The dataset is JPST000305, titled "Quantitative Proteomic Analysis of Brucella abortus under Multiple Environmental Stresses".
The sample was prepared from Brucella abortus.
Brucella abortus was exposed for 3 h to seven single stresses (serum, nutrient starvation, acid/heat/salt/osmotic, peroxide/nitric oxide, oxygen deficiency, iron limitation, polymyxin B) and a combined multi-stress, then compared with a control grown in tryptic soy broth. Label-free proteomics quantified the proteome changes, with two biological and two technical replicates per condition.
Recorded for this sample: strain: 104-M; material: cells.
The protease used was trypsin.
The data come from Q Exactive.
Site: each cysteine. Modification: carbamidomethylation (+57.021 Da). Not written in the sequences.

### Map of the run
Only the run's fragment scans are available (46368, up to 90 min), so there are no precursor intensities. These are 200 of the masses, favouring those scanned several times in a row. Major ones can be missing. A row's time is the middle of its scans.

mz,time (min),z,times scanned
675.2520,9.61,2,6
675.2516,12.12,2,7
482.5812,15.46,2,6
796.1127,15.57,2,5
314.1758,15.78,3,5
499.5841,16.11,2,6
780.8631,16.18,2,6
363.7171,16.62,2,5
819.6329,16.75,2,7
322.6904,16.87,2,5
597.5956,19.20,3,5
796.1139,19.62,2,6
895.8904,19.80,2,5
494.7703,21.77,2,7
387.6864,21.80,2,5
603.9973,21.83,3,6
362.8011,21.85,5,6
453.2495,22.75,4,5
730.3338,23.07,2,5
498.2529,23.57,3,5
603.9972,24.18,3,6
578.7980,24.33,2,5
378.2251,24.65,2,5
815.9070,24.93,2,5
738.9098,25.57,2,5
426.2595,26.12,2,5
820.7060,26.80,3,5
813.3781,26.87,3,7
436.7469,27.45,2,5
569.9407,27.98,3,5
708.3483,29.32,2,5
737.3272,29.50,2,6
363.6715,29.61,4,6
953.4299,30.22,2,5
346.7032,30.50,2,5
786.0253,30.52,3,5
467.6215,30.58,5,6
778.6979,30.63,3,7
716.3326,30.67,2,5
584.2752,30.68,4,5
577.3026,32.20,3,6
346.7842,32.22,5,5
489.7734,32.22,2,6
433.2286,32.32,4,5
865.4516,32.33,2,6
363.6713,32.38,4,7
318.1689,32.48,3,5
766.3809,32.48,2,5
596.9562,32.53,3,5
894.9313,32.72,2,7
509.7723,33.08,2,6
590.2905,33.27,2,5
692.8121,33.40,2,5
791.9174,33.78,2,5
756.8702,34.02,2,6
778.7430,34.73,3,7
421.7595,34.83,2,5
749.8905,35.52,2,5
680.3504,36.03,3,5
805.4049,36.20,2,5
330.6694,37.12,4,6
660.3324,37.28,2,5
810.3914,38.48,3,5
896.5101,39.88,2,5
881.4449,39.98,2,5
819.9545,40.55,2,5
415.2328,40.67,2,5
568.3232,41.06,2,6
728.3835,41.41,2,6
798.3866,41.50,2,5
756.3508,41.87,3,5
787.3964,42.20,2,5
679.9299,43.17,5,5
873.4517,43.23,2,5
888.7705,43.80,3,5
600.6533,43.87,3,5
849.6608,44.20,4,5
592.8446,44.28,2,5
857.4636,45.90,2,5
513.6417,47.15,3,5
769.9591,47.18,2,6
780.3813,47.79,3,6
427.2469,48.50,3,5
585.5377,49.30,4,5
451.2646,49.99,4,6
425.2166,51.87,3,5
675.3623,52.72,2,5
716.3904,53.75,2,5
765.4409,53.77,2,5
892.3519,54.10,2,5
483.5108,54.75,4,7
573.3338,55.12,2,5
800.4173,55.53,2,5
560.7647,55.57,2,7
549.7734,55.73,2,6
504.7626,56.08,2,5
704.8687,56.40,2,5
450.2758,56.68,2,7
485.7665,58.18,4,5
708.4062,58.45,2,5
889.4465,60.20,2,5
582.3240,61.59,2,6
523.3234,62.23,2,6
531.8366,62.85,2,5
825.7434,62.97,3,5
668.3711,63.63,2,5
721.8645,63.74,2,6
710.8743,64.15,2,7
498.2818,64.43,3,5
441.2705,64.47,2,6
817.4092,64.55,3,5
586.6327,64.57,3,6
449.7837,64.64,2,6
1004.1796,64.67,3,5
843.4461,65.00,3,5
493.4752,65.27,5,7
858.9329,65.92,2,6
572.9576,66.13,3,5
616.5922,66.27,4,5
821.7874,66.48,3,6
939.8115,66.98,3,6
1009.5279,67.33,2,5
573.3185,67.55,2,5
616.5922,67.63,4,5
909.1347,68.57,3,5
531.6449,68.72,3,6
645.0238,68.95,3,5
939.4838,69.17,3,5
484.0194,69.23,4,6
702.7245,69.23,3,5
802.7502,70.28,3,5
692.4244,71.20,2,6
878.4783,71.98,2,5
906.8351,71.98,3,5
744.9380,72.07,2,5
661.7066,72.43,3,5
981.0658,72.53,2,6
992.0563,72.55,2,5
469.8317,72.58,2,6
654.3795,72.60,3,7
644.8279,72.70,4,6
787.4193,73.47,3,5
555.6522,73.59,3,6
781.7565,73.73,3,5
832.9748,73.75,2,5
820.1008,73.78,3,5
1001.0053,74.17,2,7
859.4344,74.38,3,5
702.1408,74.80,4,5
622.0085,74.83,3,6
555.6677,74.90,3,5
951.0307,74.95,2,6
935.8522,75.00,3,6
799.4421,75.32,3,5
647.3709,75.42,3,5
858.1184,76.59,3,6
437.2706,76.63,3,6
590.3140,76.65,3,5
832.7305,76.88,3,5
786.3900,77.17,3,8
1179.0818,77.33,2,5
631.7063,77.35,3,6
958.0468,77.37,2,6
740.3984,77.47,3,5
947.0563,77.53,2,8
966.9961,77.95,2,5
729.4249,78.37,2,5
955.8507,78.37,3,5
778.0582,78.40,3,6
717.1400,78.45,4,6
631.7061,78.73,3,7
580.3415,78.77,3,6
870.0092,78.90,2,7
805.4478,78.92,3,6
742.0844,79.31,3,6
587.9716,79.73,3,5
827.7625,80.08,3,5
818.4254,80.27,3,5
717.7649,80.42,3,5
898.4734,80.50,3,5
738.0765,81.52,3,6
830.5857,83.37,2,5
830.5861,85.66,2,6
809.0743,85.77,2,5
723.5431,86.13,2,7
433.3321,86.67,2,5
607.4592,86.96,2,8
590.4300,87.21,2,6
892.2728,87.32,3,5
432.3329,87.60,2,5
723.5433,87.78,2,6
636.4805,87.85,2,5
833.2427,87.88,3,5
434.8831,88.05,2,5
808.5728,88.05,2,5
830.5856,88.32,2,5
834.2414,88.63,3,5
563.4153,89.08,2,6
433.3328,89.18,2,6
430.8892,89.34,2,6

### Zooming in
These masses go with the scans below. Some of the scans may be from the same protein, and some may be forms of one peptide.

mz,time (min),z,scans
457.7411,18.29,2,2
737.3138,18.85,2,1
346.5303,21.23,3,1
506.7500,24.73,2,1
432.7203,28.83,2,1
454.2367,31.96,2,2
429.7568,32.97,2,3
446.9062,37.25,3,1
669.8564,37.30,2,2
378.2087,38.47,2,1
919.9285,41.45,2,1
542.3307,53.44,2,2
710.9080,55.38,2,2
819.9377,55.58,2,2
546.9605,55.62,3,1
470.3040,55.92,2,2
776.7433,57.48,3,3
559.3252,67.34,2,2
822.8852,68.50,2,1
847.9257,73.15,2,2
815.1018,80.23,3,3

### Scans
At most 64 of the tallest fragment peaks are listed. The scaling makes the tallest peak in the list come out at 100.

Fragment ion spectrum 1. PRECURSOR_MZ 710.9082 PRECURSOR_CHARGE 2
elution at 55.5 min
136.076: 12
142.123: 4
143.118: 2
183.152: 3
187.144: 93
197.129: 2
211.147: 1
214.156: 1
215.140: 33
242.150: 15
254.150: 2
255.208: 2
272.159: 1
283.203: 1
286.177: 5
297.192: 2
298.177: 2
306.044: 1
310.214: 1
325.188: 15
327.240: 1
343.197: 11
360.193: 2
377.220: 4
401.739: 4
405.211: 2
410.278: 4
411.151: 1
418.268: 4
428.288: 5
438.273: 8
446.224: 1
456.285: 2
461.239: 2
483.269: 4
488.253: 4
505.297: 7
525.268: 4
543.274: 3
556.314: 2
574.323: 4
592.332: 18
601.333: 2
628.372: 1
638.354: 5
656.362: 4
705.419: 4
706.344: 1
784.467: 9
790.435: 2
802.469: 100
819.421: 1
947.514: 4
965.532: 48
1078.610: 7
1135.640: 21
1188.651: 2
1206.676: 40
Ranking:
1. TIAGLYPISSGTLK - 99%
Source protein: RfbE, O-antigen export system ATP-binding protein RfbE (rfbE, Q57EK6)
Fragment assignments: y4 (418.268), y5 (505.297), y6 (592.332), y7 (705.419), y8 (802.469), y8++ (401.739), y9 (965.532), y9++ (483.269), y10 (1078.610), y11 (1135.640), y12 (1206.676), b2 (215.140), b3 (286.177), b4 (343.197), b5 (456.285), y6-H2O (574.323), y9-H2O (947.514), b2-H2O (197.129), b4-H2O (325.188), b5-H2O (438.273), b6-H2O (601.333), a2 (187.144), a5 (428.288), internal PI-CO (183.152), internal PI (211.147), internal IAG (242.150), internal GTL-H2O (254.150), internal GTL (272.159), internal PIS (298.177), internal YPIS (461.239), imm. Y (136.076)

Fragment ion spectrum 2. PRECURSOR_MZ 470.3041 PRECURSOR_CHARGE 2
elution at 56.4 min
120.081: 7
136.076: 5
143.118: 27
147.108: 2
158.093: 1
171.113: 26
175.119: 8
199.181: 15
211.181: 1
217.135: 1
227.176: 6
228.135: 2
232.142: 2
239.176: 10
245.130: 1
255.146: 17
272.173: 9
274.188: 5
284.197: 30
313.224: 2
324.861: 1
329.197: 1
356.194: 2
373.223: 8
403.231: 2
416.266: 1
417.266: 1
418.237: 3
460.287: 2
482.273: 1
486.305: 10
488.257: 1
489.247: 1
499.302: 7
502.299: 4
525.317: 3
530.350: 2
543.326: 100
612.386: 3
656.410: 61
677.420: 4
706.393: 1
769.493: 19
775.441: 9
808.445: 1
Ranking:
1. GLLLGLTPR - 99%
Source protein: RfbE, O-antigen export system ATP-binding protein RfbE (rfbE, Q57EK6)
Fragment assignments: y1 (175.119), y2 (272.173), y3 (373.223), y4 (486.305), y5 (543.326), y6 (656.410), y7 (769.493), b2 (171.113), b3 (284.197), y1-NH3 (158.093), y2-NH3 (255.146), y3-NH3 (356.194), y5-H2O (525.317), a2 (143.118), internal LL-CO (199.181), internal LL (227.176)

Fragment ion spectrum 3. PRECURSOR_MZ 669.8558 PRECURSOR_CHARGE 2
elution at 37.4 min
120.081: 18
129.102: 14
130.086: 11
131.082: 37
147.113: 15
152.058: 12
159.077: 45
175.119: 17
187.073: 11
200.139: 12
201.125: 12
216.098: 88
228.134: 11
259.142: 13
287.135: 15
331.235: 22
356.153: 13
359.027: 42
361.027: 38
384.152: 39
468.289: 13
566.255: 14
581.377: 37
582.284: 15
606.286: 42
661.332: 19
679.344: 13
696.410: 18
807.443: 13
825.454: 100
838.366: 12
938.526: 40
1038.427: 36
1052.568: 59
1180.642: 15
Ranking:
1. SAGANIEDIHALK - 99%
Source protein: RfbE, O-antigen export system ATP-binding protein RfbE (rfbE, Q57EK6)
Fragment assignments: y1 (147.113), y3 (331.235), y4 (468.289), y5 (581.377), y6 (696.410), y7 (825.454), y8 (938.526), y9 (1052.568), y11 (1180.642), b2 (159.077), b3 (216.098), b4 (287.135), y1-H2O (129.102), y1-NH3 (130.086), y7-H2O (807.443), b5-NH3 (384.152), a2 (131.082), a4 (259.142), p-NH3++ (661.332), internal NI-CO (200.139), internal NI (228.134)

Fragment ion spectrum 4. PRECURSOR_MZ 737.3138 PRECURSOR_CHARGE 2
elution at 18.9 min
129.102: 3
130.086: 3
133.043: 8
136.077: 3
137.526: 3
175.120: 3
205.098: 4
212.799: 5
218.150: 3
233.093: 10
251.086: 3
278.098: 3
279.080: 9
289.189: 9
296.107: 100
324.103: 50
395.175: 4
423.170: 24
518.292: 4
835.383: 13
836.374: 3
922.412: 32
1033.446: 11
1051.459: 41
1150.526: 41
Ranking:
1. CYVESSDDTQAAK - 99%
Source protein: Hypothetical phosphoglucomutase (BruAb2_0833, Q577F8)
Fragment assignments: y2 (218.150), y3 (289.189), y5 (518.292), y8 (835.383), y9 (922.412), y10 (1051.459), y11 (1150.526), b2 (324.103), b3 (423.170), y1-H2O (129.102), y1-NH3 (130.086), y10-H2O (1033.446), a1 (133.043), a2 (296.107), a3 (395.175), imm. Y (136.077)

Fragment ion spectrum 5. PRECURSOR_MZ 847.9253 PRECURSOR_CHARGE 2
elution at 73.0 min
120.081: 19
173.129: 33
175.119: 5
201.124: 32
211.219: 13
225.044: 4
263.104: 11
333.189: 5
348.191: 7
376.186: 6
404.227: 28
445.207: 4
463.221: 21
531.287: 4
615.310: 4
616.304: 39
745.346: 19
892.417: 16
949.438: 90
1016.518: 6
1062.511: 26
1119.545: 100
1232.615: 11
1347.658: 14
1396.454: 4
Ranking:
1. SLFDIGLGFEPDATGR - 99%
Source protein: RfbE, O-antigen export system ATP-binding protein RfbE (rfbE, Q57EK6)
Fragment assignments: y1 (175.119), y3 (333.189), y4 (404.227), y6 (616.304), y7 (745.346), y8 (892.417), y9 (949.438), y10 (1062.511), y11 (1119.545), y12 (1232.615), y13 (1347.658), b2 (201.124), b3 (348.191), b4 (463.221), b4-H2O (445.207), b6-H2O (615.310), a2 (173.129), internal FD (263.104), internal LFD (376.186), imm. F (120.081)

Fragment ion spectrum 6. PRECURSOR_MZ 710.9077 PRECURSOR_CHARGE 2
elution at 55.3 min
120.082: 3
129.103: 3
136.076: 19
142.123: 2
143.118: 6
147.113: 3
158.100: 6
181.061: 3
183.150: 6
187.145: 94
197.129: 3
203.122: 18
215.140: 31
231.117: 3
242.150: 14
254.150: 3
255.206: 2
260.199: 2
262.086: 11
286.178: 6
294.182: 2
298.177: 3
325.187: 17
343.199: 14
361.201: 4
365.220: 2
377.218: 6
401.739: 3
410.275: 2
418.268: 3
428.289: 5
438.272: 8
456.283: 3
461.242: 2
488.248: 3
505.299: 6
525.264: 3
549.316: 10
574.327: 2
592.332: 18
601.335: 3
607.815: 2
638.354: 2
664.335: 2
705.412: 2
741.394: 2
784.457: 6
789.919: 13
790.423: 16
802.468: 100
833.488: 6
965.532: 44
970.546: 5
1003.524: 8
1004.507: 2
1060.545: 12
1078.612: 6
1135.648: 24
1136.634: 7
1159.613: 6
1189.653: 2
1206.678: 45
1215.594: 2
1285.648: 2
The same precursor as scan 1 and at about the same time. The peaks in common include that scan's y6, y7, y8, y8++, y9, y10, y11 and y12.
Ranking:
1. TIAGLYPISSGTLK - 99%
Source protein: RfbE, O-antigen export system ATP-binding protein RfbE (rfbE, Q57EK6)
Fragment assignments: y1 (147.113), y2 (260.199), y4 (418.268), y5 (505.299), y6 (592.332), y7 (705.412), y8 (802.468), y8++ (401.739), y9 (965.532), y10 (1078.612), y11 (1135.648), y12 (1206.678), b2 (215.140), b3 (286.178), b4 (343.199), b5 (456.283), y1-H2O (129.103), y6-H2O (574.327), y8-H2O (784.457), y12-NH3 (1189.653), b2-H2O (197.129), b4-H2O (325.187), b5-H2O (438.272), b6-H2O (601.335), a2 (187.145), a5 (428.289), internal IAG (242.150), internal PIS (298.177), internal YPIS (461.242), imm. Y (136.076)

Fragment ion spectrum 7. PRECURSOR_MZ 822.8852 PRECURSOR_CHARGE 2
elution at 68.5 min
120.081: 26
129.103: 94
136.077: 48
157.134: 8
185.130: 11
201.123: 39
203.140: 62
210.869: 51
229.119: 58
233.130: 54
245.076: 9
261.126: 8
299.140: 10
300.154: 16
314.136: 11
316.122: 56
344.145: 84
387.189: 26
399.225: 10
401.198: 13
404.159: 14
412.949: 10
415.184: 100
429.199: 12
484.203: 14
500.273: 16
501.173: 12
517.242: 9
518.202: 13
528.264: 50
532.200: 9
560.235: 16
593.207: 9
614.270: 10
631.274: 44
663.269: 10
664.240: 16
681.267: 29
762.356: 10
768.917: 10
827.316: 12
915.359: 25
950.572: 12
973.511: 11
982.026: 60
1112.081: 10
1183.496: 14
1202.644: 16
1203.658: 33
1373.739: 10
Ranking:
1. VEDAISFYNSGMGAIA - 90%
Source protein: RfbE, O-antigen export system ATP-binding protein RfbE (rfbE, Q57EK6)
Fragment assignments: y2 (203.140), b2 (229.119), b3 (344.145), b4 (415.184), b5 (528.264), b7 (762.356), y2-H2O (185.130), a2 (201.123), a4 (387.189), a5 (500.273), internal DAI (300.154), internal EDAI (429.199), imm. F (120.081), imm. Y (136.077)

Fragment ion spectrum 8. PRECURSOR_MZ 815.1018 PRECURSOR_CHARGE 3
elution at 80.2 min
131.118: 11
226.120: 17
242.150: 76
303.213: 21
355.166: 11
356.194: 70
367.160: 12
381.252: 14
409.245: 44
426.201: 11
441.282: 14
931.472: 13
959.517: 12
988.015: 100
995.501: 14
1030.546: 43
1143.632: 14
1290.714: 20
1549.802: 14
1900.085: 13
Ranking:
1. LQNIPQEASTAFLALLEDADKR - 90%
Source protein: Hypothetical phosphoglucomutase (BruAb2_0833, Q577F8)
Fragment assignments: y2 (303.213), y8 (959.517), y9 (1030.546), y10 (1143.632), y11 (1290.714), y14 (1549.802), y18++ (988.015), b2 (242.150), b3 (356.194), internal PQ (226.120), internal PQEA (426.201)

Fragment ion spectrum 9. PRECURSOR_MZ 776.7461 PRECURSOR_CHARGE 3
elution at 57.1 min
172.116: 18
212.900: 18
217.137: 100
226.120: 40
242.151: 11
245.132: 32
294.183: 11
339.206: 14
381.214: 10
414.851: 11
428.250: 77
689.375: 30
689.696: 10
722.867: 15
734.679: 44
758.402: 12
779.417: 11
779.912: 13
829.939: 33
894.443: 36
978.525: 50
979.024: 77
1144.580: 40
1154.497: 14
Ranking:
1. MIQPSITLSNVHLHYAASAFK - 90%
Source protein: RfbE, O-antigen export system ATP-binding protein RfbE (rfbE, Q57EK6)
Fragment assignments: y2 (294.183), y8 (894.443), y10 (1144.580), y13++ (722.867), y14++ (779.417), y15++ (829.939), y18++ (978.525), b2 (245.132), a2 (217.137), internal QP (226.120), internal IQ (242.151), internal IQP (339.206), y14++ isotope (779.912), y18++ isotope (979.024)

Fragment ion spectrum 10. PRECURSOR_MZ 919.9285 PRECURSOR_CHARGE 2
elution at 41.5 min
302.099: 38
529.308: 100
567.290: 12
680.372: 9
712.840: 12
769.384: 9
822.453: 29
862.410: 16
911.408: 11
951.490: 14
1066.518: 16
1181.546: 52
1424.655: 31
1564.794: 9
Ranking:
1. DGEIDKDDEAAISAAYR - 99%
Source protein: Hypothetical phosphoglucomutase (BruAb2_0833, Q577F8)
Fragment assignments: y5 (567.290), y6 (680.372), y8 (822.453), y9 (951.490), y10 (1066.518), y11 (1181.546), y13 (1424.655), y13++ (712.840), y14++ (769.384), y16++ (862.410), b3 (302.099), p-NH3++ (911.408)

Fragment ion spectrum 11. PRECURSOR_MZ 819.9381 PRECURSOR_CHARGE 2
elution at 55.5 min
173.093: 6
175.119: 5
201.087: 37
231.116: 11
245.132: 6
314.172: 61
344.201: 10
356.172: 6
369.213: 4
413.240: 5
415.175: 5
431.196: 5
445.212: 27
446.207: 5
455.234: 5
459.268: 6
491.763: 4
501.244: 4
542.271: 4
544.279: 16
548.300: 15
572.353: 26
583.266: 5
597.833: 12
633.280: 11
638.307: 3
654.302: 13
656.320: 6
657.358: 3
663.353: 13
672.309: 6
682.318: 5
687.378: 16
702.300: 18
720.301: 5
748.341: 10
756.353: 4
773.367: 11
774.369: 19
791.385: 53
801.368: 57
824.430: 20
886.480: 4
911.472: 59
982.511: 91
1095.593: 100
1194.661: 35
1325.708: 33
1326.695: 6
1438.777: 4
Ranking:
1. AEIMVLASHDLANVR - 99%
Source protein: RfbE, O-antigen export system ATP-binding protein RfbE (rfbE, Q57EK6)
Fragment assignments: y1 (175.119), y4 (459.268), y5 (572.353), y6 (687.378), y7 (824.430), y8 (911.472), y9 (982.511), y9++ (491.763), y10 (1095.593), y10++ (548.300), y11 (1194.661), y11++ (597.833), y12 (1325.708), y12++ (663.353), y13 (1438.777), b2 (201.087), b3 (314.172), b4 (445.212), b5 (544.279), b6 (657.358), a2 (173.093), internal MV (231.116), internal IM (245.132), internal IMV (344.201)

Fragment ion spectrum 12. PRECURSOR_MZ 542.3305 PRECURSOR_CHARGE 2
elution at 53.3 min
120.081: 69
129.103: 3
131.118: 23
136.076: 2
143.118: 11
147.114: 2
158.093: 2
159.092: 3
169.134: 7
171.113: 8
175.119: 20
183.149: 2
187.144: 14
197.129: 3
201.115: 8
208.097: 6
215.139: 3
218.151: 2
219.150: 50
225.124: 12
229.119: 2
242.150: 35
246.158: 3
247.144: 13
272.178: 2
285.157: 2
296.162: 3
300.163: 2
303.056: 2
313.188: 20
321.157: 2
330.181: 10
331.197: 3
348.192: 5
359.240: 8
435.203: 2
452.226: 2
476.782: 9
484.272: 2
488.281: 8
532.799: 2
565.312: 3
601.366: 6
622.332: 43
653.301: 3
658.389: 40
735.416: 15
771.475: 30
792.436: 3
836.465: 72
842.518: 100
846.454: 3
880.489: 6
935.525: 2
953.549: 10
Ranking:
1. LQALGLEIAR - 99%
Source protein: Hypothetical phosphoglucomutase (BruAb2_0833, Q577F8)
Fragment assignments: y1 (175.119), y2 (246.158), y3 (359.240), y4 (488.281), y5 (601.366), y6 (658.389), y7 (771.475), y8 (842.518), b2 (242.150), b3 (313.188), y1-NH3 (158.093), y9-NH3 (953.549), y9-H2O++ (476.782), b2-NH3 (225.124), b3-NH3 (296.162), internal LG-CO (143.118), internal LG (171.113)

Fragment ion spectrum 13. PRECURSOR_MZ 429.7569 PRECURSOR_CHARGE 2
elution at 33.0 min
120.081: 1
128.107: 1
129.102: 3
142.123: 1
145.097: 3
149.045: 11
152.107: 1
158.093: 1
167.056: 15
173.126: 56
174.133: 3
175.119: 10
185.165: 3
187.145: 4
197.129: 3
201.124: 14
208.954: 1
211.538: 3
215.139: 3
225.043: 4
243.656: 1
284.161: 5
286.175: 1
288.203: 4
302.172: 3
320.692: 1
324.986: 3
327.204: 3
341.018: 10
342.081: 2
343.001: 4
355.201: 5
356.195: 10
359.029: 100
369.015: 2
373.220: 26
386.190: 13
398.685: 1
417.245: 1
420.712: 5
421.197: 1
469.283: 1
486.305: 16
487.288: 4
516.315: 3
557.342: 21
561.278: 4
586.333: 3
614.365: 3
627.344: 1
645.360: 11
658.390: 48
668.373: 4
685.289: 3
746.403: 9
Ranking:
1. SLTALPTR - 99%
Source protein: Hypothetical phosphoglucomutase (BruAb2_0833, Q577F8)
Fragment assignments: y1 (175.119), y3 (373.220), y4 (486.305), y4++ (243.656), y5 (557.342), y6 (658.390), b2 (201.124), b3 (302.172), y1-NH3 (158.093), y3-NH3 (356.195), y4-NH3 (469.283), y6-H2O++ (320.692), b3-H2O (284.161), b4-H2O (355.201), internal LT-CO (187.145), internal LT-H2O (197.129), internal LT (215.139), internal LTA (286.175)

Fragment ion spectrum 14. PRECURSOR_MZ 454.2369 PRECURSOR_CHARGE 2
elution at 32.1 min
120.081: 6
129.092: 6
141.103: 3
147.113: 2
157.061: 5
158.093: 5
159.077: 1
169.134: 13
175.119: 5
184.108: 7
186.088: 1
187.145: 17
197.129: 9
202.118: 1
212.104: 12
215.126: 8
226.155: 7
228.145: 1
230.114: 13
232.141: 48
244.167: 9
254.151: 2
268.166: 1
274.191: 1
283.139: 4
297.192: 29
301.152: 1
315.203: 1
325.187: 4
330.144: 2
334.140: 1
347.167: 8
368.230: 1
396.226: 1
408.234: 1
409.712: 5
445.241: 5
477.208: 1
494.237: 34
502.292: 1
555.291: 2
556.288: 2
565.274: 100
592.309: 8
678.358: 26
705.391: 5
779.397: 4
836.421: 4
Ranking:
1. AGTIAFDGR - 99%
Source protein: RfbE, O-antigen export system ATP-binding protein RfbE (rfbE, Q57EK6)
Fragment assignments: y1 (175.119), y2 (232.141), y3 (347.167), y4 (494.237), y5 (565.274), y5++ (283.139), y6 (678.358), y8 (836.421), b3 (230.114), y1-NH3 (158.093), y3-NH3 (330.144), y4-NH3 (477.208), y8-H2O++ (409.712), b3-H2O (212.104), b4-H2O (325.187), b5-H2O (396.226), a3 (202.118), internal GT (159.077), internal AFD (334.140), imm. F (120.081)

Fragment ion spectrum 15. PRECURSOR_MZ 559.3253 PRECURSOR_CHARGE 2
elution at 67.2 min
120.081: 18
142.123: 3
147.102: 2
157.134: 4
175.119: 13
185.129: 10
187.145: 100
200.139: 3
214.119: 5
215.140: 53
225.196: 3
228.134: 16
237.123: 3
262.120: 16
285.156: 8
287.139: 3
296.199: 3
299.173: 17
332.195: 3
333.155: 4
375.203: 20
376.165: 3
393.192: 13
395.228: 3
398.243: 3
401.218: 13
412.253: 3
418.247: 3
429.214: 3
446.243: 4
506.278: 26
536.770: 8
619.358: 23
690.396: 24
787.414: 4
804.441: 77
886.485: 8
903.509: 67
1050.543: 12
Ranking:
1. TLVNALLSMR - 99%
Source protein: RfbE, O-antigen export system ATP-binding protein RfbE (rfbE, Q57EK6)
Fragment assignments: y1 (175.119), y3 (393.192), y4 (506.278), y5 (619.358), y6 (690.396), y7 (804.441), y8 (903.509), b2 (215.140), y3-NH3 (376.165), y7-NH3 (787.414), y8-NH3 (886.485), b3-H2O (296.199), a2 (187.145), internal AL-CO (157.134), internal AL (185.129), internal VN (214.119), internal VNA (285.156), internal NAL (299.173), internal LVNA (398.243)

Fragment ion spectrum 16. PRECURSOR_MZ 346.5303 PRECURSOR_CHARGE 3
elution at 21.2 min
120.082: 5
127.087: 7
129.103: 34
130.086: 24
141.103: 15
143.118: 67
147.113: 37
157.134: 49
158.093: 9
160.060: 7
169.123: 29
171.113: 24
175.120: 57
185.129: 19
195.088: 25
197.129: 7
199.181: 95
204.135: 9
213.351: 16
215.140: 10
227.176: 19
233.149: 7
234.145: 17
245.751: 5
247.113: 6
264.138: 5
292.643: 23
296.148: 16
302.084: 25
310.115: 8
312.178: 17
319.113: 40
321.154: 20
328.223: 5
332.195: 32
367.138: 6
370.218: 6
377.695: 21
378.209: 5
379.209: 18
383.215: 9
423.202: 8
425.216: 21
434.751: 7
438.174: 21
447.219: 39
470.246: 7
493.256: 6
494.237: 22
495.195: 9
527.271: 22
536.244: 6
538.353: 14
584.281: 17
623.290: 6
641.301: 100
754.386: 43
Ranking:
1. VALIGHN[Deamidated]GAGK - 99%
Source protein: RfbE, O-antigen export system ATP-binding protein RfbE (rfbE, Q57EK6)
Fragment assignments: y1 (147.113), y2 (204.135), y4 (332.195), y5 (447.219), y6 (584.281), y6++ (292.643), y7 (641.301), y7++ (321.154), y8 (754.386), y8++ (377.695), b2 (171.113), y1-H2O (129.103), y1-NH3 (130.086), a2 (143.118), internal GHN[Deamidated] (310.115), internal GHN[Deamidated]G (367.138), internal IGHN[Deamidated] (423.202)

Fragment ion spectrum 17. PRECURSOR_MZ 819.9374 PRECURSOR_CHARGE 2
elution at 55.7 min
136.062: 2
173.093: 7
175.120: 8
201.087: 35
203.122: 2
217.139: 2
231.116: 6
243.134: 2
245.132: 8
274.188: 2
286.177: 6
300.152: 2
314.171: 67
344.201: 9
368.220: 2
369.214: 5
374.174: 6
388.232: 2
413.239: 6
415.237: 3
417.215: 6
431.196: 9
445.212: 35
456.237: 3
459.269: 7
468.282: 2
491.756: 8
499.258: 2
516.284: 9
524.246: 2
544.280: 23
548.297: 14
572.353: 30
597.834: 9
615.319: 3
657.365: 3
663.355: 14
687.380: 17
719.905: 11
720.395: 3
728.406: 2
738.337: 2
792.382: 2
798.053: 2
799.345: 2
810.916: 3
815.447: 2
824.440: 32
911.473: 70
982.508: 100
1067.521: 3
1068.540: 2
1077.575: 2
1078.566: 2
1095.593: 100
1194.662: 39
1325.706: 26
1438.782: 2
Same precursor as scan 11 and at about the same time. Shared peaks include that scan's y9++, y10, y10++, y11, y11++, y12, y12++ and y13.
Ranking:
1. AEIMVLASHDLANVR - 99%
Source protein: RfbE, O-antigen export system ATP-binding protein RfbE (rfbE, Q57EK6)
Fragment assignments: y1 (175.120), y2 (274.188), y3 (388.232), y4 (459.269), y5 (572.353), y6 (687.380), y7 (824.440), y8 (911.473), y8++ (456.237), y9 (982.508), y9++ (491.756), y10 (1095.593), y10++ (548.297), y11 (1194.662), y11++ (597.834), y12 (1325.706), y12++ (663.355), y13 (1438.782), b2 (201.087), b3 (314.171), b4 (445.212), b5 (544.280), b6 (657.365), b7 (728.406), b10 (1067.521), y10-H2O (1077.575), y10-NH3 (1078.566), a2 (173.093), a3 (286.177), a4 (417.215), a5 (516.284), internal MV-CO (203.122), internal IM-CO (217.139), internal MV (231.116), internal EI (243.134), internal IM (245.132), internal IMV (344.201), internal EIM (374.174), internal MVLA (415.237)

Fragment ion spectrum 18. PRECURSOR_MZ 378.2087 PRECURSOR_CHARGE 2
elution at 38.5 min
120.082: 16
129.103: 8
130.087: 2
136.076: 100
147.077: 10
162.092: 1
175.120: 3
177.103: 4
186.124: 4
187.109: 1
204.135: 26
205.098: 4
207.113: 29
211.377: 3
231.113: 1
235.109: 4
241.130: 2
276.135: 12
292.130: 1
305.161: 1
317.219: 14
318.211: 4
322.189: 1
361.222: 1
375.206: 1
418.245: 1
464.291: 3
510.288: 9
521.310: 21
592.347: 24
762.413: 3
Ranking:
1. YAGFLGK - 99%
Source protein: Hypothetical phosphoglucomutase (BruAb2_0833, Q577F8)
Fragment assignments: y2 (204.135), y3 (317.219), y4 (464.291), y5 (521.310), y6 (592.347), b2 (235.109), b3 (292.130), y1-H2O (129.103), y1-NH3 (130.087), y2-H2O (186.124), y2-NH3 (187.109), a2 (207.113), internal GF-CO (177.103), internal GF (205.098), internal AGF (276.135), internal GFLG (375.206), imm. F (120.082), imm. Y (136.076)

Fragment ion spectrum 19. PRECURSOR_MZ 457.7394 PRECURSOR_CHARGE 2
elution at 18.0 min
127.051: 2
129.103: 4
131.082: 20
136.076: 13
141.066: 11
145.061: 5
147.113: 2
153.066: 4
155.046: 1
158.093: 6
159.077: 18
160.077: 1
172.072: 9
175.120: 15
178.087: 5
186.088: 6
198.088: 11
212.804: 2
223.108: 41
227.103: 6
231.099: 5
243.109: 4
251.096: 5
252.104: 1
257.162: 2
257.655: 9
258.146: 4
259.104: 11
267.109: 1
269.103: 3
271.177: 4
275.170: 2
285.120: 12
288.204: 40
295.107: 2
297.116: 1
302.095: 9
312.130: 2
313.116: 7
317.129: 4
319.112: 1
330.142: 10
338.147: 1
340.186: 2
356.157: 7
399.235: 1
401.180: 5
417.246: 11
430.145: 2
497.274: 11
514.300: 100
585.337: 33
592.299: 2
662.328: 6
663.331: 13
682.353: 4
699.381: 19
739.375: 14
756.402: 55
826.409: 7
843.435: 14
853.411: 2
Ranking:
1. ASGNAPELR - 99%
Source protein: Hypothetical phosphoglucomutase (BruAb2_0833, Q577F8)
Fragment assignments: y1 (175.120), y2 (288.204), y3 (417.246), y4 (514.300), y4++ (257.655), y5 (585.337), y6 (699.381), y7 (756.402), y8 (843.435), b2 (159.077), b4 (330.142), b5 (401.180), y1-NH3 (158.093), y2-NH3 (271.177), y3-H2O (399.235), y4-NH3 (497.274), y6-NH3 (682.353), y7-NH3 (739.375), y8-NH3 (826.409), b2-H2O (141.066), b3-H2O (198.088), b4-H2O (312.130), b4-NH3 (313.116), a2 (131.082), internal SG-H2O (127.051), internal SG (145.061), internal GN (172.072), internal NA (186.088), internal PE (227.103), internal GNA (243.109), internal SGN (259.104), internal PEL (340.186)

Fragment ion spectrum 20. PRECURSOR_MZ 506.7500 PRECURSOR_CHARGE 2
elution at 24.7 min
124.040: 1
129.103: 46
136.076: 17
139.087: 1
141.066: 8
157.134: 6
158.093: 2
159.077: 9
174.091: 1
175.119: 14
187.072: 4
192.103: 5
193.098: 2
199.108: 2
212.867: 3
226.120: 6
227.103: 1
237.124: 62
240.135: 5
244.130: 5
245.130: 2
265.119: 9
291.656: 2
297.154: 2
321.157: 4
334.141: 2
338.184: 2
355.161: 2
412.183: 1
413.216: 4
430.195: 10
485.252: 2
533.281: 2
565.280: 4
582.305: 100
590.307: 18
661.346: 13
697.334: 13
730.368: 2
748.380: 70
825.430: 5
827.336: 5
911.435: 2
Ranking:
1. TYSAGMQVR - 98%
Source protein: RfbE, O-antigen export system ATP-binding protein RfbE (rfbE, Q57EK6)
Fragment assignments: y1 (175.119), y4 (533.281), y5 (590.307), y6 (661.346), y7 (748.380), y8 (911.435), b2 (265.119), y1-NH3 (158.093), y7-H2O (730.368), b3-H2O (334.141), a2 (237.124), internal SA-H2O (141.066), internal SA (159.077), imm. Y (136.076)
Further peaks fit a co-eluting peptide: GEKDPFYR [z=2] - b2 (187.072), y2 (338.184), b4 (430.195), y3 (485.252), y4 (582.305), y5 (697.334), y6 (825.430)

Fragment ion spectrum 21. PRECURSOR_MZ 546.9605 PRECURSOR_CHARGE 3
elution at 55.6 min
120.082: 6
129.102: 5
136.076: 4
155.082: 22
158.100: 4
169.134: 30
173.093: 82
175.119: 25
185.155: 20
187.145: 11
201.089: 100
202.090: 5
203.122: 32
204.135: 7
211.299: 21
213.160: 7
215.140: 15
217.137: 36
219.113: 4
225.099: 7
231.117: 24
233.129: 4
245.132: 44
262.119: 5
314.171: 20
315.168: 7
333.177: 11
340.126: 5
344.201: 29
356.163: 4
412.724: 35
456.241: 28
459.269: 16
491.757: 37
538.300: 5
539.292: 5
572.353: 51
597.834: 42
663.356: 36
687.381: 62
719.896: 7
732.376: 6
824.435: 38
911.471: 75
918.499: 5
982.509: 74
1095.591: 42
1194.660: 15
The same neutral mass as scan 17, at another charge and at about the same time. Shared peaks include that scan's y8, y8++, y9, y9++, y10, y11, y11++ and y12++.
Ranking:
1. AEIMVLASHDLANVR - 99%
Source protein: RfbE, O-antigen export system ATP-binding protein RfbE (rfbE, Q57EK6)
Fragment assignments: y1 (175.119), y4 (459.269), y5 (572.353), y6 (687.381), y7 (824.435), y7++ (412.724), y8 (911.471), y8++ (456.241), y9 (982.509), y9++ (491.757), y10 (1095.591), y11 (1194.660), y11++ (597.834), y12++ (663.356), y13++ (719.896), b2 (201.089), b3 (314.171), y10-H2O++ (539.292), a2 (173.093), internal MV-CO (203.122), internal VL (213.160), internal IM-CO (217.137), internal SH (225.099), internal MV (231.117), internal IM (245.132), internal SHD (340.126), internal IMV (344.201), b2 isotope (202.090)

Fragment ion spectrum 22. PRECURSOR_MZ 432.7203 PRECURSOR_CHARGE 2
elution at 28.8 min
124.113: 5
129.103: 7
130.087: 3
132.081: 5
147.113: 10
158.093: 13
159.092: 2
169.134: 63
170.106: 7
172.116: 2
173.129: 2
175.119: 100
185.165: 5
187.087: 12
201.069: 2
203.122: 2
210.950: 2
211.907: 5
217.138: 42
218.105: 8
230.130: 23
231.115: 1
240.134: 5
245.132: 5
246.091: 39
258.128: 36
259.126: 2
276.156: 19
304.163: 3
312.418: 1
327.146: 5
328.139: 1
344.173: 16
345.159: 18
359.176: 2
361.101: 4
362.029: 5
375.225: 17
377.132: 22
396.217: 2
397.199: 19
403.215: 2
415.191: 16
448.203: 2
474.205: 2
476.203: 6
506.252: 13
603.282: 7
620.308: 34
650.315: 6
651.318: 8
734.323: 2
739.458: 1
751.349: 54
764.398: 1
Ranking:
1. IMNMVEK - 99%
Source protein: RfbE, O-antigen export system ATP-binding protein RfbE (rfbE, Q57EK6)
Fragment assignments: y1 (147.113), y2 (276.156), y3 (375.225), y5 (620.308), y6 (751.349), b2 (245.132), b3 (359.176), y1-H2O (129.103), y1-NH3 (130.087), y5-NH3 (603.282), y6-NH3 (734.323), a2 (217.138), internal NMV (345.159), internal MNM (377.132), internal NMVE (474.205), internal MNMV (476.203)

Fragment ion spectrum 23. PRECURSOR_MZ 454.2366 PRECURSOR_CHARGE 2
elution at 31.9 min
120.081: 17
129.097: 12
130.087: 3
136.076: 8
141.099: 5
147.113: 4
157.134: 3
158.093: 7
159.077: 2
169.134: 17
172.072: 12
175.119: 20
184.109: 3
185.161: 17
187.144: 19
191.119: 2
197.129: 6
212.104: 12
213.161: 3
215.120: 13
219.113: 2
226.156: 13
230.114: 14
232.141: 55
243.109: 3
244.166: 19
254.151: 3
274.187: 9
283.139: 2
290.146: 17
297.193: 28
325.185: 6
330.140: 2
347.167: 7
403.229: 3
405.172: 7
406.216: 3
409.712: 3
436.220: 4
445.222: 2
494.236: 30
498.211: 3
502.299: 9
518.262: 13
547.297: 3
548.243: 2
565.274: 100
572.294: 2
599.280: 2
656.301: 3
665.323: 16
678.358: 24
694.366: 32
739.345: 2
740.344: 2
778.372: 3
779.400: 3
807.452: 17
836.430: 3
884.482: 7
Same precursor as scan 14 and at about the same time. Recurring here: that scan's y1, y2, y3, y4, y5, y5++, y6 and y8.
Ranking:
1. AGTIAFDGR - 99%
Source protein: RfbE, O-antigen export system ATP-binding protein RfbE (rfbE, Q57EK6)
Fragment assignments: y1 (175.119), y2 (232.141), y3 (347.167), y4 (494.236), y5 (565.274), y5++ (283.139), y6 (678.358), y7 (779.400), y8 (836.430), b3 (230.114), y1-NH3 (158.093), y3-NH3 (330.140), y5-NH3 (548.243), y8-H2O++ (409.712), b3-H2O (212.104), b4-H2O (325.185), internal GT (159.077), internal AF-CO (191.119), internal AF (219.113), imm. F (120.081)

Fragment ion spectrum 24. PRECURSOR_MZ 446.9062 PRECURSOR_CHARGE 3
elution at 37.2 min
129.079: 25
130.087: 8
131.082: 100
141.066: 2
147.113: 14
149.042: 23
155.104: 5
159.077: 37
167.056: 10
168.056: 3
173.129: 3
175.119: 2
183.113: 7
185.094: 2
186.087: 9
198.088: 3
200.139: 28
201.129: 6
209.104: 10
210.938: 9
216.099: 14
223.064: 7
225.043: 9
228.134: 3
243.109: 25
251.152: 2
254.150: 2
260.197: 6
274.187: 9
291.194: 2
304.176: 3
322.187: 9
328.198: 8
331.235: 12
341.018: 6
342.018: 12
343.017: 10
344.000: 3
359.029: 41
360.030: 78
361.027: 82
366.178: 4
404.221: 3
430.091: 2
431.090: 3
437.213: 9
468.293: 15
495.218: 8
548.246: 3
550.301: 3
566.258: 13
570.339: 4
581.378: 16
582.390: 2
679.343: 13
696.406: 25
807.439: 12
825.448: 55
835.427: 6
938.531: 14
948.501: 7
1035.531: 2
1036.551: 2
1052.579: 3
Same neutral mass as scan 3, at another charge and at about the same time. The peaks in common include that scan's y1, y3, y4, y5, y6, y7, y8 and y9.
Ranking:
1. SAGANIEDIHALK - 99%
Source protein: RfbE, O-antigen export system ATP-binding protein RfbE (rfbE, Q57EK6)
Fragment assignments: y1 (147.113), y2 (260.197), y3 (331.235), y4 (468.293), y5 (581.378), y5++ (291.194), y6 (696.406), y7 (825.448), y8 (938.531), y9 (1052.579), b2 (159.077), b3 (216.099), y1-NH3 (130.087), y7-H2O (807.439), y7-H2O++ (404.221), b2-H2O (141.066), b3-H2O (198.088), a2 (131.082), internal GAN (243.109), internal IHA (322.187), internal DIH (366.178), internal DIHA (437.213), internal EDIH (495.218)

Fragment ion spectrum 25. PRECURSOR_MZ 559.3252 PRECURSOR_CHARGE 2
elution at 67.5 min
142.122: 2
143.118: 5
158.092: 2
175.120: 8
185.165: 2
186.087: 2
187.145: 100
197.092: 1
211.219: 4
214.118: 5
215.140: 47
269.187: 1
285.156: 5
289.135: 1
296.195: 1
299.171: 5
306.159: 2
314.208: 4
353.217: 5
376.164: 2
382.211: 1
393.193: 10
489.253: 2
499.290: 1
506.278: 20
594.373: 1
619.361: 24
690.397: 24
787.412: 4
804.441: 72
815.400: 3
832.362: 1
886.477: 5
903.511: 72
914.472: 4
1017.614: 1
The same precursor as scan 15 and at about the same time. Recurring here: that scan's b2, y1, y3, y4, y5, y6, y7 and y8.
Ranking:
1. TLVNALLSMR - 99%
Source protein: RfbE, O-antigen export system ATP-binding protein RfbE (rfbE, Q57EK6)
Fragment assignments: y1 (175.120), y2 (306.159), y3 (393.193), y4 (506.278), y5 (619.361), y6 (690.397), y7 (804.441), y8 (903.511), b2 (215.140), b3 (314.208), b5 (499.290), y1-NH3 (158.092), y2-NH3 (289.135), y3-NH3 (376.164), y4-NH3 (489.253), y7-NH3 (787.412), y8-NH3 (886.477), b3-H2O (296.195), a2 (187.145), internal NA (186.087), internal VN (214.118), internal VNA (285.156), internal NAL (299.171)

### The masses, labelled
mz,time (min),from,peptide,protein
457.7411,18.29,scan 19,ASGNAPELR,Hypothetical phosphoglucomutase (Q577F8)
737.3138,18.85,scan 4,CYVESSDDTQAAK,Hypothetical phosphoglucomutase (Q577F8)
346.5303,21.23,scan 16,VALIGHN[Deamidated]GAGK,rfbE
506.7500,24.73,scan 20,TYSAGMQVR,rfbE
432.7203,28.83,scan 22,IMNMVEK,rfbE
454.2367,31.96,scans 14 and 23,AGTIAFDGR,rfbE
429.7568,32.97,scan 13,SLTALPTR,Hypothetical phosphoglucomutase (Q577F8)
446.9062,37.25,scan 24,SAGANIEDIHALK,rfbE
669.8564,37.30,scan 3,SAGANIEDIHALK,rfbE
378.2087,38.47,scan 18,YAGFLGK,Hypothetical phosphoglucomutase (Q577F8)
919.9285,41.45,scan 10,DGEIDKDDEAAISAAYR,Hypothetical phosphoglucomutase (Q577F8)
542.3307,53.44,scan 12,LQALGLEIAR,Hypothetical phosphoglucomutase (Q577F8)
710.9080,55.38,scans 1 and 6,TIAGLYPISSGTLK,rfbE
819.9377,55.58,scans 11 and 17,AEIMVLASHDLANVR,rfbE
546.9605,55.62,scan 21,AEIMVLASHDLANVR,rfbE
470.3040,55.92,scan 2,GLLLGLTPR,rfbE
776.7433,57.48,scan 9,MIQPSITLSNVHLHYAASAFK,rfbE
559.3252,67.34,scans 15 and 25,TLVNALLSMR,rfbE
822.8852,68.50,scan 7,VEDAISFYNSGMGAIA,rfbE
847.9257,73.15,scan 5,SLFDIGLGFEPDATGR,rfbE
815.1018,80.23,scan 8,LQNIPQEASTAFLALLEDADKR,Hypothetical phosphoglucomutase (Q577F8)

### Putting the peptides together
- Scans 1, 2, 3, 5, 6, 7, 9, 11, 14, 15, 16, 17, 20, 21, 22, 23, 24 and 25: 12 peptides of RfbE, O-antigen export system ATP-binding protein RfbE (rfbE, Q57EK6). These scans cover residues 1-21, 27-36, 38-50, 62-72, 78-91, 98-113, 120-128, 153-161, 196-217 and 228-252 of its 252 residues.
- Scans 4, 8, 10, 12, 13, 18 and 19: 7 peptides of Hypothetical phosphoglucomutase (BruAb2_0833, Q577F8). These scans cover residues 119-135, 163-169, 339-346, 383-404 and 437-468 of its 477 residues.